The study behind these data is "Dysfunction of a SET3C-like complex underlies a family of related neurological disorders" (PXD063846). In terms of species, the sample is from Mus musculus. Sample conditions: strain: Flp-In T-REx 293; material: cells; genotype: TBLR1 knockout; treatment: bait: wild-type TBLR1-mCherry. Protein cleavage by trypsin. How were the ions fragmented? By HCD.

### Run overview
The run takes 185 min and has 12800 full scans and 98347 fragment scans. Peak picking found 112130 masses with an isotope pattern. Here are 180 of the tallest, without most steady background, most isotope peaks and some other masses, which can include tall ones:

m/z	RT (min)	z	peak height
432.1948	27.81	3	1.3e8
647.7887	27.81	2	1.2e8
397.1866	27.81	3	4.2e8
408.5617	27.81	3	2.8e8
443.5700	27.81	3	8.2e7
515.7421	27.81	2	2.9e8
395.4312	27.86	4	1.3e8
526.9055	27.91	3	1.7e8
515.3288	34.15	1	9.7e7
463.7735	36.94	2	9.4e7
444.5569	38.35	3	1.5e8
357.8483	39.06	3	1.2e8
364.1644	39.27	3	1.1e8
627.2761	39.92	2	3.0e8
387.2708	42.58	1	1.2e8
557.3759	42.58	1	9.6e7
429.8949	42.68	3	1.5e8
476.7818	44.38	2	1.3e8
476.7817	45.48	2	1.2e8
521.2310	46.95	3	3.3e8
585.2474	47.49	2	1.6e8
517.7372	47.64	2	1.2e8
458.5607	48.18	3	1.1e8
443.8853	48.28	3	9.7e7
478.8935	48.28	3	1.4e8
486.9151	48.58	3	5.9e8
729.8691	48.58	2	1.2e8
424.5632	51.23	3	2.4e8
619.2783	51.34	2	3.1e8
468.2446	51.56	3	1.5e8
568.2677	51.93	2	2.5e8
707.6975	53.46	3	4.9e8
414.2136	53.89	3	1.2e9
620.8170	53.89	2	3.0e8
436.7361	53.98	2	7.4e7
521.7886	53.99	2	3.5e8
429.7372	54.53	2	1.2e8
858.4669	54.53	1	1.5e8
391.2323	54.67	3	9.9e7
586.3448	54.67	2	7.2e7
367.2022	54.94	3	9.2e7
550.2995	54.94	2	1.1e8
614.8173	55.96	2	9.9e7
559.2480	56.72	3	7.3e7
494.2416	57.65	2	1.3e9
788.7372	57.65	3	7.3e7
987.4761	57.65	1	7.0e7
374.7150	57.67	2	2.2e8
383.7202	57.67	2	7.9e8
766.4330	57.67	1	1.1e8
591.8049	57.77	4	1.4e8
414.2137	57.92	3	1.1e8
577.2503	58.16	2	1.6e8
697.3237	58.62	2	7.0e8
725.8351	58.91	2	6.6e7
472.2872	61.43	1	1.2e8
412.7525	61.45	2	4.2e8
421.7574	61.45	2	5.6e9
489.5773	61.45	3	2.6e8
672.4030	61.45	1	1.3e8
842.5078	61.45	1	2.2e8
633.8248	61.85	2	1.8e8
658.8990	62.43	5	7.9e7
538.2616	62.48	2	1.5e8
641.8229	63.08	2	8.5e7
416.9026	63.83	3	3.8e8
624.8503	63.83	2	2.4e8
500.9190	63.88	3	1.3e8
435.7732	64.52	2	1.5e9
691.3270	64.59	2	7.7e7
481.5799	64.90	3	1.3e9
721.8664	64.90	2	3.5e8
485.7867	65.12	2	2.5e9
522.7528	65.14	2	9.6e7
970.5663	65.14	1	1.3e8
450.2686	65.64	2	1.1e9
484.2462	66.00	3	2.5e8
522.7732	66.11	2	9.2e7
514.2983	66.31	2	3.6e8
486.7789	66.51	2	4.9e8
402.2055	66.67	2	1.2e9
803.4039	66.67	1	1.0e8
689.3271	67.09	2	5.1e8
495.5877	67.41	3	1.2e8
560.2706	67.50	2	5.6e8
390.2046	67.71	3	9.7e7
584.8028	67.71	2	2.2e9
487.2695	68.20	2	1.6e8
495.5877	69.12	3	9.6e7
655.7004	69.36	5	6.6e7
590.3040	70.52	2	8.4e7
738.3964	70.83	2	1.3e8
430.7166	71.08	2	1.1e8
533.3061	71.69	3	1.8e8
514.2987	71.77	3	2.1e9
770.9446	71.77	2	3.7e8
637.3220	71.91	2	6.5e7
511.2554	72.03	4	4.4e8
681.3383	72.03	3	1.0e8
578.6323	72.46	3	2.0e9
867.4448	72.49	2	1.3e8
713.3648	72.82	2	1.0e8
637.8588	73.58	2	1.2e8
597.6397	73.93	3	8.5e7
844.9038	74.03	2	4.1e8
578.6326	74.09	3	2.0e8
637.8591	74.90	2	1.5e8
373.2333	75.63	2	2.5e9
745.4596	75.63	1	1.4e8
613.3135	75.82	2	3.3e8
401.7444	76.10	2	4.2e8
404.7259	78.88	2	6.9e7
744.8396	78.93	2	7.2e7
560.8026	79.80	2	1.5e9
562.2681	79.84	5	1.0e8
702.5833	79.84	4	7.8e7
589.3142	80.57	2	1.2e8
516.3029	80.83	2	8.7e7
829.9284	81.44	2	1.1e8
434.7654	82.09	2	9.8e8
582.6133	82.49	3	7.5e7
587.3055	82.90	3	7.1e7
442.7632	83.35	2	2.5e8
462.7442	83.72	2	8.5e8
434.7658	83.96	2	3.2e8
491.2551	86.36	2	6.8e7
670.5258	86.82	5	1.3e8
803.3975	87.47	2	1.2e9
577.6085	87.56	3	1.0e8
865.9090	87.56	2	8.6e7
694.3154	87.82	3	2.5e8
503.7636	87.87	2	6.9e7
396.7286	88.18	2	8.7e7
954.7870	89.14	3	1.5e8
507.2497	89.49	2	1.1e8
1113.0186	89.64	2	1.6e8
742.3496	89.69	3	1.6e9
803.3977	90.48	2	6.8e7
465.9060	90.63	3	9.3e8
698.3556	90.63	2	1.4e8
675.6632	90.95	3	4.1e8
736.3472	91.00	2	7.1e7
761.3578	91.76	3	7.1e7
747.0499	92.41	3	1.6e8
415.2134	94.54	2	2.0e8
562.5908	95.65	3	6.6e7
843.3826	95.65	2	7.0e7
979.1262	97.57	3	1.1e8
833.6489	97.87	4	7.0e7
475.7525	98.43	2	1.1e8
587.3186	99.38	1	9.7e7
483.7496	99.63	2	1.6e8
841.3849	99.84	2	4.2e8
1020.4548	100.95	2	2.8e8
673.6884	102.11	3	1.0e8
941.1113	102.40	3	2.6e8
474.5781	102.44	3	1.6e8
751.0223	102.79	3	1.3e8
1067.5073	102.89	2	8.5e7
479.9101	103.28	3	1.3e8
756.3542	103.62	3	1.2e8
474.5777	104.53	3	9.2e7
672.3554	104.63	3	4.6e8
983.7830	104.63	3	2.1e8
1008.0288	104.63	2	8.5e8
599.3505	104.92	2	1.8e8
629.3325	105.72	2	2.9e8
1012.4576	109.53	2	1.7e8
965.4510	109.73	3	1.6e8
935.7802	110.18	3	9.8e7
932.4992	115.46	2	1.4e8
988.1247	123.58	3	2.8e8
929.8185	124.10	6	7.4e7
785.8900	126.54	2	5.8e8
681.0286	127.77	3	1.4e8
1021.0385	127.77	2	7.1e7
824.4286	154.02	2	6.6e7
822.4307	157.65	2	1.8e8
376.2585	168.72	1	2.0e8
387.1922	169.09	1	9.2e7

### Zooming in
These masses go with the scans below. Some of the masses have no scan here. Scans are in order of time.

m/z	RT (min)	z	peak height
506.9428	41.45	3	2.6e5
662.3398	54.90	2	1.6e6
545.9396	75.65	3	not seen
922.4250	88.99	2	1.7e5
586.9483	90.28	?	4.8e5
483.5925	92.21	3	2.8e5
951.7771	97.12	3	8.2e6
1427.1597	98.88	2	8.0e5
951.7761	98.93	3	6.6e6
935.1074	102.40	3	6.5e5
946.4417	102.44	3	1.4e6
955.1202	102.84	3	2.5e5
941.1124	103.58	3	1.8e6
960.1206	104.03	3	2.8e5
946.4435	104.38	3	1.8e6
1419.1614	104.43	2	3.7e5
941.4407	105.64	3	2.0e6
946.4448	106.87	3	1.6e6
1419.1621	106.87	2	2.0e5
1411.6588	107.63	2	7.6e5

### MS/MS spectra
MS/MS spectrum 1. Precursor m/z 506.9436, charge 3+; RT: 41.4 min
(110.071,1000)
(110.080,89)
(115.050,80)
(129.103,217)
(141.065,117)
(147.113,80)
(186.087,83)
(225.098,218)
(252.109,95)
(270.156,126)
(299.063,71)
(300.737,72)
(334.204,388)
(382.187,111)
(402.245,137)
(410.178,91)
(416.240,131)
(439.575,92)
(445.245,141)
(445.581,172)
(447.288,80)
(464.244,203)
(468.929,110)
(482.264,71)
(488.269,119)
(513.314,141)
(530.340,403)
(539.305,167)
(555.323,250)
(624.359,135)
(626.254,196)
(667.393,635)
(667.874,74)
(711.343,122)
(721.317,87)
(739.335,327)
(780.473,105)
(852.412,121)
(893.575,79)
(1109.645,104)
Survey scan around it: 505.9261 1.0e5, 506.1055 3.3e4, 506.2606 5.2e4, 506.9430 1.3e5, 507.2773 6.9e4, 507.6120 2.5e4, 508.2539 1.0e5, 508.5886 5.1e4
Candidate peptides:
1. GGASHSELIHNLRK, secure, 99%
Fragment ions:
* 110.071 = imm H
* 115.050 = b2
* 129.103 = y1-H2O
* 147.113 = y1
* 186.087 = b3
* 225.098 = SH internal
* 252.109 = HN internal
* 334.204 = y5^2
* 410.178 = b5
* 447.288 = y7^2
* 468.929 = y12^3
* 513.314 = y4-NH3
* 530.340 = y4
* 555.323 = y9^2
* 626.254 = b7
* 667.393 = y5
* 711.343 = a8
* 721.317 = b8-H2O
* 739.335 = b8
* 780.473 = y6
* 852.412 = b9
* 893.575 = y7
* 1109.645 = y9

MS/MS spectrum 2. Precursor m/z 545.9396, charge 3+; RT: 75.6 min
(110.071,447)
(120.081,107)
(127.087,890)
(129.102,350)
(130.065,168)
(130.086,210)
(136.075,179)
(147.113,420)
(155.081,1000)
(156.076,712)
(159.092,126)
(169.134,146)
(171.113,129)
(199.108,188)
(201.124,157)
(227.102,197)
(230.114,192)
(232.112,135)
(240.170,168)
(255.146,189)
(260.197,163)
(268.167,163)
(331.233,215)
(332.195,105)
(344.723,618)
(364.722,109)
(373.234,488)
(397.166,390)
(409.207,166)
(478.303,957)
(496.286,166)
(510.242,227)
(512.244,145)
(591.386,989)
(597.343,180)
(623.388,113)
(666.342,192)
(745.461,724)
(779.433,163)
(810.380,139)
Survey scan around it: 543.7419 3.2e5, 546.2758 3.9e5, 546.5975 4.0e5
Candidate peptides:
1. C(cam)VHIWNTQTGALVH, secure, 99%
Fragment ions:
* 110.071 = imm H
* 156.076 = y1
* 159.092 = imm W
* 230.114 = TGA internal
* 232.112 = a2
* 255.146 = y2
* 397.166 = b3
* 496.286 = y5
* 510.242 = b4
* 597.343 = y6
* 810.380 = b6

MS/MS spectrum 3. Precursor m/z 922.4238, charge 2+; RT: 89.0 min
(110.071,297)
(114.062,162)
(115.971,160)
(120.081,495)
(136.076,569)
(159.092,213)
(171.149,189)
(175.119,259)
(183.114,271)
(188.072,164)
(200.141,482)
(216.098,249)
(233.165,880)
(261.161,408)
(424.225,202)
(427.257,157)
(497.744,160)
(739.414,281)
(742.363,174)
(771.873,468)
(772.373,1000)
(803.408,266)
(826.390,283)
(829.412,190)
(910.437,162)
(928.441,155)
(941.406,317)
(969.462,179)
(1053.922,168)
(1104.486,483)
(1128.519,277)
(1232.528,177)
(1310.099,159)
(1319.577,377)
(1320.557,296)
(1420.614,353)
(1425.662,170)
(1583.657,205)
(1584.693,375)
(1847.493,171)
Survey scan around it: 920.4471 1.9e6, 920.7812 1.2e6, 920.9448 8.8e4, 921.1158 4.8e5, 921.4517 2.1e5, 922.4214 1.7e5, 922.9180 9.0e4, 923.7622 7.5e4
Candidate peptides:
1. FIYTSQYDNC(cam)LTYR, secure, 99%
Fragment ions:
* 120.081 = imm F
* 136.076 = imm Y
* 175.119 = y1
* 216.098 = SQ internal
* 233.165 = a2
* 261.161 = b2
* 424.225 = b3
* 826.390 = y6
* 941.406 = y7
* 1104.486 = y8
* 1232.528 = y9
* 1319.577 = y10
* 1420.614 = y11
* 1583.657 = y12

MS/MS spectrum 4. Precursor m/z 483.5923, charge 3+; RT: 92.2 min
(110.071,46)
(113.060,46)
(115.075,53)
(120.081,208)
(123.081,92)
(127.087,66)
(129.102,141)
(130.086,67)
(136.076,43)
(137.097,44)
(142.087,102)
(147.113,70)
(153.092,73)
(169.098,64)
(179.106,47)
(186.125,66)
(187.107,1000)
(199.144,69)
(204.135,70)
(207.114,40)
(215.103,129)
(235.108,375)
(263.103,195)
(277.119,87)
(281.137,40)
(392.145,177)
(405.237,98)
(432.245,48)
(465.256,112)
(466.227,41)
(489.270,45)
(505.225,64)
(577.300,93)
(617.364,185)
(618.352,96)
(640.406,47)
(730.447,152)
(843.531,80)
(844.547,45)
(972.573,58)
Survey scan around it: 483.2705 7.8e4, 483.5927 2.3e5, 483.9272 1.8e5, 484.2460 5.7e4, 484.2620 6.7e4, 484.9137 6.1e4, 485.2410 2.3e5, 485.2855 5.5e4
Candidate peptides:
1. DVDFELIK(cam)VEGK, uncertain, 60%
2. DVDFELIKVE(cam)GK, outside chance, 15%
Localization is not certain.
Fragment ions for the leading candidate:
* 120.081 = imm F
* 129.102 = y1-H2O
* 130.086 = y1-NH3
* 147.113 = y1
* 186.125 = y2-H2O
* 187.107 = a2
* 204.135 = y2
* 215.103 = b2
* 235.108 = DF-CO internal
* 263.103 = DF internal
* 277.119 = FE internal
* 392.145 = DFE internal
* 432.245 = y4
* 617.364 = y5
* 730.447 = y6
* 843.531 = y7
* 972.573 = y8

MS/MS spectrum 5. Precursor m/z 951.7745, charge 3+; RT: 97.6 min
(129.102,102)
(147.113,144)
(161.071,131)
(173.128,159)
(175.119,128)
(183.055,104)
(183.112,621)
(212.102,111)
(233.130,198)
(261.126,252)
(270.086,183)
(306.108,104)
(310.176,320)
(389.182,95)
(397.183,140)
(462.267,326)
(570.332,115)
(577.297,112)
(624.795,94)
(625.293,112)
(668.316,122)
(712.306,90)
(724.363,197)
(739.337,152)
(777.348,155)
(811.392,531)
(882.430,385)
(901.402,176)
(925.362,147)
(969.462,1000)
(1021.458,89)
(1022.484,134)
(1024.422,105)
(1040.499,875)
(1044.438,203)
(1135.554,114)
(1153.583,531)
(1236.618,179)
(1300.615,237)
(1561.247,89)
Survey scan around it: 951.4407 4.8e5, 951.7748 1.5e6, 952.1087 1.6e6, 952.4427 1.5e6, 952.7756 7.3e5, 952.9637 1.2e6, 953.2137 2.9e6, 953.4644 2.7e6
Candidate peptides:
1. W(diox)SPTGPGTNNPNANLM(ox)LASASFDSTVR, uncertain, 40%
Fragment ions:
* 175.119 = y1
* 212.102 = NP internal
* 233.130 = LM(ox)-CO internal
* 261.126 = LM(ox) internal
* 306.108 = b2
* 397.183 = NPNA internal
* 462.267 = y4
* 577.297 = y5
* 724.363 = y6
* 811.392 = y7
* 882.430 = y8
* 969.462 = y9
* 1022.484 = y10-H2O
* 1040.499 = y10
* 1044.438 = b10
* 1153.583 = y11
* 1236.618 = y12-CH4SO
* 1300.615 = y12

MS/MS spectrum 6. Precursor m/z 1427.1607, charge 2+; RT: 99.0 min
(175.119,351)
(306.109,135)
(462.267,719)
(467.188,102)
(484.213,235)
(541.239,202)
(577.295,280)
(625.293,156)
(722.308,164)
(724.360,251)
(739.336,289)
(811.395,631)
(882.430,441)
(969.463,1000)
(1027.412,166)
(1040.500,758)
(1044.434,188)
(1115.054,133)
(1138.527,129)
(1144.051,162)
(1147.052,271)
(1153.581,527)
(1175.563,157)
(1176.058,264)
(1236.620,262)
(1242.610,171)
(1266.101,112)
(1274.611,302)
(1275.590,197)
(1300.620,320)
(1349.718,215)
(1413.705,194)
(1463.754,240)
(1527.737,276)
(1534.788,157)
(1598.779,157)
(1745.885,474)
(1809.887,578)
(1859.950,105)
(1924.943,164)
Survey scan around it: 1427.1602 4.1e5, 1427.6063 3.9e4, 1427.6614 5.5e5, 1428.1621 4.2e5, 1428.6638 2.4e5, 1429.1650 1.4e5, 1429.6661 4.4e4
Candidate peptides:
1. W(diox)SPTGPGTNNPNANLM(ox)LASASFDSTVR, probable, 85%
Fragment ions:
* 175.119 = y1
* 306.109 = b2
* 462.267 = y4
* 484.213 = PGTNN internal
* 577.295 = y5
* 724.360 = y6
* 811.395 = y7
* 882.430 = y8
* 969.463 = y9
* 1027.412 = b10-NH3
* 1040.500 = y10
* 1044.434 = b10
* 1115.054 = y22-CH4SO^2
* 1138.527 = y22-NH3^2
* 1147.052 = y22^2
* 1153.581 = y11
* 1175.563 = y23^2
* 1176.058 = y23^2 iso1
* 1236.620 = y12-CH4SO
* 1242.610 = y25-CH4SO^2
* 1266.101 = y25-NH3^2
* 1274.611 = y25^2
* 1300.620 = y12
* 1413.705 = y13
* 1463.754 = y14-CH4SO
* 1527.737 = y14
* 1534.788 = y15-CH4SO
* 1598.779 = y15
* 1745.885 = y17-CH4SO
* 1809.887 = y17

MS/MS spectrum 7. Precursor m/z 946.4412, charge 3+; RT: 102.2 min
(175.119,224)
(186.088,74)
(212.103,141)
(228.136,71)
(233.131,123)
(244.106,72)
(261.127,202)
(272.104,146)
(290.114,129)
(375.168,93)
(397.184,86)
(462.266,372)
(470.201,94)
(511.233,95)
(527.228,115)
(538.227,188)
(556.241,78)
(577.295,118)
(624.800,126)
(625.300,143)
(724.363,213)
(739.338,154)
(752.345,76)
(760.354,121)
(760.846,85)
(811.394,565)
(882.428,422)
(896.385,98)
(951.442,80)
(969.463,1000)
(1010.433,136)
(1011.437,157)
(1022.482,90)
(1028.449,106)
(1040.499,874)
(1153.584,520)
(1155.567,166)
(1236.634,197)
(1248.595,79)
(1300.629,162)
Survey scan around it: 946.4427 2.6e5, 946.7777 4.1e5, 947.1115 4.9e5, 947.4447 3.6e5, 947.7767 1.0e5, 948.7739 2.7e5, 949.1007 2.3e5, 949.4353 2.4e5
Candidate peptides:
1. W(ox)SPTGPGTNNPNANLM(ox)LASASFDSTVR, uncertain, 40%
Fragment ions:
* 175.119 = y1
* 186.088 = NA internal
* 212.103 = NP internal
* 228.136 = NL internal
* 233.131 = LM(ox)-CO internal
* 261.127 = LM(ox) internal
* 272.104 = b2-H2O
* 290.114 = b2
* 375.168 = NLM(ox) internal
* 397.184 = NPNA internal
* 462.266 = y4
* 470.201 = b4-H2O
* 527.228 = b5-H2O
* 577.295 = y5
* 724.363 = y6
* 811.394 = y7
* 882.428 = y8
* 896.385 = b9-H2O
* 951.442 = y9-H2O
* 969.463 = y9
* 1010.433 = b10-H2O
* 1011.437 = b10-H2O iso1
* 1022.482 = y10-H2O
* 1028.449 = b10
* 1040.499 = y10
* 1153.584 = y11
* 1300.629 = y12

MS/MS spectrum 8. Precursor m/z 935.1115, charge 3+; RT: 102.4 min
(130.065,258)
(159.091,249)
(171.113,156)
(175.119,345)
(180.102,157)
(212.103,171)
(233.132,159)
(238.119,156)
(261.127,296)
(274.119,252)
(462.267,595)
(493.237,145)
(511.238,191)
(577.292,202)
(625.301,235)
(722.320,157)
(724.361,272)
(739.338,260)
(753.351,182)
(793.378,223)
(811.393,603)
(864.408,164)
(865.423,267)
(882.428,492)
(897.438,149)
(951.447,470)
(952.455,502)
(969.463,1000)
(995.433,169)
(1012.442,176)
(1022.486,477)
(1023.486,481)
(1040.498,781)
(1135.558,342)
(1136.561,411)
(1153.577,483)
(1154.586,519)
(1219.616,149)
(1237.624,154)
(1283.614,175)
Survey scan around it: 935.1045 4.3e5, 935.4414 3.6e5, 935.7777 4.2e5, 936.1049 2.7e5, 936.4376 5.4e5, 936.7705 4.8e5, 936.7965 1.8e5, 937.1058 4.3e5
Candidate peptides: unknown

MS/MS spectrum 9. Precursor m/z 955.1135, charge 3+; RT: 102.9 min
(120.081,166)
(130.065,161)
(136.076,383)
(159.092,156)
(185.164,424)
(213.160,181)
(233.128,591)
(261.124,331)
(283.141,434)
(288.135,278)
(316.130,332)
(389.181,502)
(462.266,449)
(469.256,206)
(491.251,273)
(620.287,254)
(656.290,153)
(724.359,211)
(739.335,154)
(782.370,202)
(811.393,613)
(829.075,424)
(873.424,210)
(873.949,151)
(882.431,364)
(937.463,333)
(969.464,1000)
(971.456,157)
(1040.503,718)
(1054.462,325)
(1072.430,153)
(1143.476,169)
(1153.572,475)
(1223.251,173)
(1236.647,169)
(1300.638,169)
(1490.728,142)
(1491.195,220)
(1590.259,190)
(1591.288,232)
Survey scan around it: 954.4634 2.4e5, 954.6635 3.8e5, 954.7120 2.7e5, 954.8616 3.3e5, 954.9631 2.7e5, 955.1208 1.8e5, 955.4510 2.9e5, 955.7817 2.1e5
Candidate peptides:
1. (ac)-WSPTGPGTNNPNANLM(ox)LASASFDSTVR, outside chance, 35%
Fragment ions:
* 120.081 = imm F
* 159.092 = imm W
* 261.124 = LM(ox) internal
* 283.141 = PNA internal
* 288.135 = a2
* 316.130 = b2
* 462.266 = y4
* 724.359 = y6
* 811.393 = y7
* 882.431 = y8
* 969.464 = y9
* 1040.503 = y10
* 1054.462 = b10
* 1153.572 = y11
* 1300.638 = y12

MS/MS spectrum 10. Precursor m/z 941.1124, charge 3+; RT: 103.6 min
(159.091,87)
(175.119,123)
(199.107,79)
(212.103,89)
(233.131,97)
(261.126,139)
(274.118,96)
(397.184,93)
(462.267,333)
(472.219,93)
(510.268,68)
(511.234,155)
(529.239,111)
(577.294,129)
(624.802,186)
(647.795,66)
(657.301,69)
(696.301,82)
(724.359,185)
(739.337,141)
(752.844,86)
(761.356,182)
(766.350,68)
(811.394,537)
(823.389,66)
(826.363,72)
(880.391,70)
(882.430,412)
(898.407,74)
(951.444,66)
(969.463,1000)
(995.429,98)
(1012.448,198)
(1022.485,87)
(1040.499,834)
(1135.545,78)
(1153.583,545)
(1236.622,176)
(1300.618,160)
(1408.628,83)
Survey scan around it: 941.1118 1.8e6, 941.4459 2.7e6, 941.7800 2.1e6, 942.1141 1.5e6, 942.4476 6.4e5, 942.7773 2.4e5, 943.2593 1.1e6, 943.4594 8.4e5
Against scan 6, the neutral mass is about 31.99 Da lighter. Shared peaks include that scan's y5, y6, y7, y8, y9, y10, y11 and y12. Moved by the same mass: scan 6's b2 to 274.118, b10 to 1012.448.
Candidate peptides:
1. WSPTGPGTNNPNANLM(ox)LASASFDSTVR, secure, 99%
Fragment ions:
* 159.091 = imm W
* 175.119 = y1
* 199.107 = PT internal
* 212.103 = NP internal
* 233.131 = LM(ox)-CO internal
* 261.126 = LM(ox) internal
* 274.118 = b2
* 397.184 = NPNA internal
* 462.267 = y4
* 472.219 = b4
* 510.268 = PNANL internal
* 511.234 = b5-H2O
* 529.239 = b5
* 577.294 = y5
* 657.301 = PNANLM(ox) internal
* 724.359 = y6
* 766.350 = b8-H2O
* 811.394 = y7
* 880.391 = b9-H2O
* 882.430 = y8
* 898.407 = b9
* 951.444 = y9-H2O
* 969.463 = y9
* 995.429 = b10-NH3
* 1012.448 = b10
* 1022.485 = y10-H2O
* 1040.499 = y10
* 1153.583 = y11
* 1236.622 = y12-CH4SO
* 1300.618 = y12
* 1408.628 = b14

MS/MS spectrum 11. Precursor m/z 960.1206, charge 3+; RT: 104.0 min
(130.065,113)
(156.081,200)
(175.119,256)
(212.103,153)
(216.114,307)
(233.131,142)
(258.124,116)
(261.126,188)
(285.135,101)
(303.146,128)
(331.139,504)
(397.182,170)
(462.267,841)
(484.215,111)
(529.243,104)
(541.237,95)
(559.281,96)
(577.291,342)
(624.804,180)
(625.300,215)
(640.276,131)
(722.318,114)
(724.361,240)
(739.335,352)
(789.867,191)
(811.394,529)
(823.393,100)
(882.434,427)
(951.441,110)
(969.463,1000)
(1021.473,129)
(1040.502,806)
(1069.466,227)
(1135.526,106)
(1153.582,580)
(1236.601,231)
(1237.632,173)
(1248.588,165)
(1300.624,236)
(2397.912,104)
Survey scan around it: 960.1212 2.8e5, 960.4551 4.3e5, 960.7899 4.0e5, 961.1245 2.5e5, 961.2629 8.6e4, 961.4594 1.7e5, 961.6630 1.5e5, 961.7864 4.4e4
Relative to scan 10, the neutral mass is about 57.02 Da heavier. The peaks in common include that scan's y5, y6, y7, y8, y9, y10, y11 and y12. Moved by the same mass: that scan's b2 to 331.139, b4 to 529.243, b10 to 1069.466.
Candidate peptides:
1. (cam)-WSPTGPGTNNPNANLM(ox)LASASFDSTVR, favoured, 70%
Fragment ions:
* 175.119 = y1
* 212.103 = NP internal
* 216.114 = a1
* 233.131 = LM(ox)-CO internal
* 261.126 = LM(ox) internal
* 303.146 = a2
* 331.139 = b2
* 397.182 = NPNA internal
* 462.267 = y4
* 484.215 = PGTNN internal
* 529.243 = b4
* 559.281 = y5-H2O
* 577.291 = y5
* 722.318 = b7-H2O
* 724.361 = y6
* 811.394 = y7
* 882.434 = y8
* 969.463 = y9
* 1040.502 = y10
* 1069.466 = b10
* 1153.582 = y11
* 1300.624 = y12

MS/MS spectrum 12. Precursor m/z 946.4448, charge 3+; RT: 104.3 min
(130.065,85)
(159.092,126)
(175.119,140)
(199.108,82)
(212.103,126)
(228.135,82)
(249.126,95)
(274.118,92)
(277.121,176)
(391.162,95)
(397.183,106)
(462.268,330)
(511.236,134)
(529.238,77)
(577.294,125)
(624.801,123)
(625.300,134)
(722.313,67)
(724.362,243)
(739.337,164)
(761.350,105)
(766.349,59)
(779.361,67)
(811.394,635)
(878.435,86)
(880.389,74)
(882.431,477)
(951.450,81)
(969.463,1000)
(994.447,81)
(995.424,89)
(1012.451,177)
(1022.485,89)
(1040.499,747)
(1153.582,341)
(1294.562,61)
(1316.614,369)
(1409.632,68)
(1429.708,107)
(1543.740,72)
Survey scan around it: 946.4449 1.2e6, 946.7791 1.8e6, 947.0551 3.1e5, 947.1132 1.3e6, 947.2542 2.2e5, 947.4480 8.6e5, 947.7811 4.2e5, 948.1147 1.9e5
Relative to scan 6, this peptide measures about 15.99 Da lighter. Shared peaks include that scan's y4, y5, y6, y7, y8, y9, y10 and y11.
Candidate peptides:
1. WSPTGPGTNNPNANLM(diox)LASASFDSTVR, probable, 90%
Fragment ions:
* 159.092 = imm W
* 175.119 = y1
* 199.108 = PT internal
* 212.103 = NP internal
* 228.135 = NL internal
* 249.126 = LM(diox)-CO internal
* 274.118 = b2
* 277.121 = LM(diox) internal
* 391.162 = NLM(diox) internal
* 397.183 = NPNA internal
* 462.268 = y4
* 529.238 = b5
* 577.294 = y5
* 724.362 = y6
* 766.349 = b8-H2O
* 811.394 = y7
* 880.389 = b9-H2O
* 882.431 = y8
* 951.450 = y9-H2O
* 969.463 = y9
* 995.424 = b10-NH3
* 1012.451 = b10
* 1022.485 = y10-H2O
* 1040.499 = y10
* 1153.582 = y11
* 1316.614 = y12
* 1429.708 = y13
* 1543.740 = y14

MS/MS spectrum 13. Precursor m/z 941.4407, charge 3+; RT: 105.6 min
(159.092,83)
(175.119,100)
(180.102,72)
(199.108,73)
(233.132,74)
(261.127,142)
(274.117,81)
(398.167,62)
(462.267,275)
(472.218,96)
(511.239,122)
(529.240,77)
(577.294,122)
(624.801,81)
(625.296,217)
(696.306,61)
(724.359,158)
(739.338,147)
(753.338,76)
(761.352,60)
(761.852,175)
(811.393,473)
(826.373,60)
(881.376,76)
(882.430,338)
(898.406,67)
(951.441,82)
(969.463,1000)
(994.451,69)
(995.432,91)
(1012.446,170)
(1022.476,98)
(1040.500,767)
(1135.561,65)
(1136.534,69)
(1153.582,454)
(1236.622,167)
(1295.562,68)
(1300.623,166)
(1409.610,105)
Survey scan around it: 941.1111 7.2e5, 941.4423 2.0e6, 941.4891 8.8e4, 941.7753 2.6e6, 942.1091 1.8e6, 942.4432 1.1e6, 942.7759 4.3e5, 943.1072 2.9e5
Compared with scan 10, this peptide measures about 0.98 Da heavier. Shared peaks include that scan's y5, y6, y7, y8, y9, y10, y11 and y12. Shifted by that mass: that scan's b14 to 1409.610.
Candidate peptides:
1. WSPTGPGTNNPN(deam)ANLM(ox)LASASFDSTVR, probable, 85%
2. WSPTGPGTNNPNAN(deam)LM(ox)LASASFDSTVR, outside chance, 10%
Localization is not certain.
Fragment ions for the leading candidate:
* 159.092 = imm W
* 175.119 = y1
* 199.108 = PT internal
* 233.132 = LM(ox)-CO internal
* 261.127 = LM(ox) internal
* 274.117 = b2
* 398.167 = NPN(deam)A internal
* 462.267 = y4
* 472.218 = b4
* 529.240 = b5
* 577.294 = y5
* 724.359 = y6
* 811.393 = y7
* 881.376 = b9-NH3
* 882.430 = y8
* 898.406 = b9
* 969.463 = y9
* 1012.446 = b10
* 1040.500 = y10
* 1153.582 = y11
* 1236.622 = y12-CH4SO
* 1295.562 = b13
* 1300.623 = y12
* 1409.610 = b14

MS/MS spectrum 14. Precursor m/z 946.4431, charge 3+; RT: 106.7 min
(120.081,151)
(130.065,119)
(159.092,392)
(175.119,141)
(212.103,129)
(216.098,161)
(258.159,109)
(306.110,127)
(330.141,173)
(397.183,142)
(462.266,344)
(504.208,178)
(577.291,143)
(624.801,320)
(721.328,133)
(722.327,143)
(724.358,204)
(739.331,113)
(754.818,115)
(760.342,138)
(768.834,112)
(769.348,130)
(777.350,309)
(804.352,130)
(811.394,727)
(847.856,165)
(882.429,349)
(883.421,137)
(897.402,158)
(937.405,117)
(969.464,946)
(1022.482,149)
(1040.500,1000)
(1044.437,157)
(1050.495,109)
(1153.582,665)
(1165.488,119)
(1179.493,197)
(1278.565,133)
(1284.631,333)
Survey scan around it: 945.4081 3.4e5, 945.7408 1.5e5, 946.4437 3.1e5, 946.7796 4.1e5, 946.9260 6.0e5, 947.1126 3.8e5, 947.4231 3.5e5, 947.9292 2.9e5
The same precursor as scan 12, but 2 min later. A modification may sit on another residue here, which would move the fragments between the two sites. Shared peaks include that scan's y4, y5, y6, y7, y8, y9, y10 and y11.
Candidate peptides:
1. W(diox)SPTGPGTNNPNANLMLASASFDSTVR, probable, 85%
Fragment ions:
* 120.081 = imm F
* 159.092 = imm W
* 175.119 = y1
* 212.103 = NP internal
* 216.098 = TN internal
* 306.110 = b2
* 330.141 = TNN internal
* 397.183 = NPNA internal
* 462.266 = y4
* 504.208 = b4
* 577.291 = y5
* 724.358 = y6
* 811.394 = y7
* 882.429 = y8
* 969.464 = y9
* 1022.482 = y10-H2O
* 1040.500 = y10
* 1044.437 = b10
* 1153.582 = y11
* 1284.631 = y12

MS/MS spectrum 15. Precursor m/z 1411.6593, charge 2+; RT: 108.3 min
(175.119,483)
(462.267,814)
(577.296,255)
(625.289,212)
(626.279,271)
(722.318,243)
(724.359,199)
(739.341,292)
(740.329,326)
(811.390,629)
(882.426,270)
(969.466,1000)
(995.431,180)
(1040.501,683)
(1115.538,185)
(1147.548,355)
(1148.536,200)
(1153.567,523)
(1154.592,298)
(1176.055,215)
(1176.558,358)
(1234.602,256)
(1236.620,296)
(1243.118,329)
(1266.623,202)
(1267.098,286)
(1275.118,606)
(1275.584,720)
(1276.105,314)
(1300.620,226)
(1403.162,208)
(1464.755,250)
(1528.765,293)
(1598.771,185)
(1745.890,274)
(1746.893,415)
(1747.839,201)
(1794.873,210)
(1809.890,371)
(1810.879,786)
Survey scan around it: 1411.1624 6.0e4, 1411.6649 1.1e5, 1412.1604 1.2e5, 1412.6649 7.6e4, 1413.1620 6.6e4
The same neutral mass as scan 13, in a different charge state, but 3 min later. Shared peaks include that scan's y5, y6, y7, y8, y9, y10, y11 and y12.
Candidate peptides:
1. WSPTGPGTNNPN(deam)ANLM(ox)LASASFDSTVR, uncertain, 55%
2. WSPTGPGTNN(deam)PNANLM(ox)LASASFDSTVR, outside chance, 20%
3. WSPTGPGTN(deam)NPNANLM(ox)LASASFDSTVR, outside chance, 15%
Localization is not certain.
Fragment ions for the leading candidate:
* 175.119 = y1
* 462.267 = y4
* 577.296 = y5
* 724.359 = y6
* 811.390 = y7
* 882.426 = y8
* 969.466 = y9
* 995.431 = b10-NH3
* 1040.501 = y10
* 1115.538 = y22-CH4SO^2
* 1147.548 = y22^2
* 1153.567 = y11
* 1176.055 = y23^2
* 1176.558 = y23^2 iso1
* 1236.620 = y12-CH4SO
* 1275.118 = y25^2
* 1300.620 = y12
* 1403.162 = precursor-NH3^2
* 1598.771 = y15
* 1810.879 = y17

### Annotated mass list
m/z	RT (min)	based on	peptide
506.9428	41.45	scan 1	GGASHSELIHNLRK
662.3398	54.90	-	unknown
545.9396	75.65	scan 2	C(cam)VHIWNTQTGALVH
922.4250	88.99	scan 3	FIYTSQYDNC(cam)LTYR
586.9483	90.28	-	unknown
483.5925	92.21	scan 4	DVDFELIK(cam)VEGK (uncertain)
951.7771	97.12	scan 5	W(diox)SPTGPGTNNPNANLM(ox)LASASFDSTVR (only a guess)
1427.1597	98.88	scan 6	W(diox)SPTGPGTNNPNANLM(ox)LASASFDSTVR
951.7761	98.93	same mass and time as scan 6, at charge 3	W(diox)SPTGPGTNNPNANLM(ox)LASASFDSTVR
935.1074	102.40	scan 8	unknown
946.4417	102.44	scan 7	W(ox)SPTGPGTNNPNANLM(ox)LASASFDSTVR (only a guess)
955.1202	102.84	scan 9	(ac)-WSPTGPGTNNPNANLM(ox)LASASFDSTVR (only a guess)
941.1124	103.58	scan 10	WSPTGPGTNNPNANLM(ox)LASASFDSTVR
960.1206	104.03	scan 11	(cam)-WSPTGPGTNNPNANLM(ox)LASASFDSTVR (uncertain)
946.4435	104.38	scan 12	WSPTGPGTNNPNANLM(diox)LASASFDSTVR
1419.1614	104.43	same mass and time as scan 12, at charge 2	WSPTGPGTNNPNANLM(diox)LASASFDSTVR
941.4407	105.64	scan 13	WSPTGPGTNNPN(deam)ANLM(ox)LASASFDSTVR (site uncertain)
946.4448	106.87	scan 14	W(diox)SPTGPGTNNPNANLMLASASFDSTVR
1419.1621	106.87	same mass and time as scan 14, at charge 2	W(diox)SPTGPGTNNPNANLMLASASFDSTVR
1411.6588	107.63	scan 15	WSPTGPGTNNPN(deam)ANLM(ox)LASASFDSTVR (site uncertain)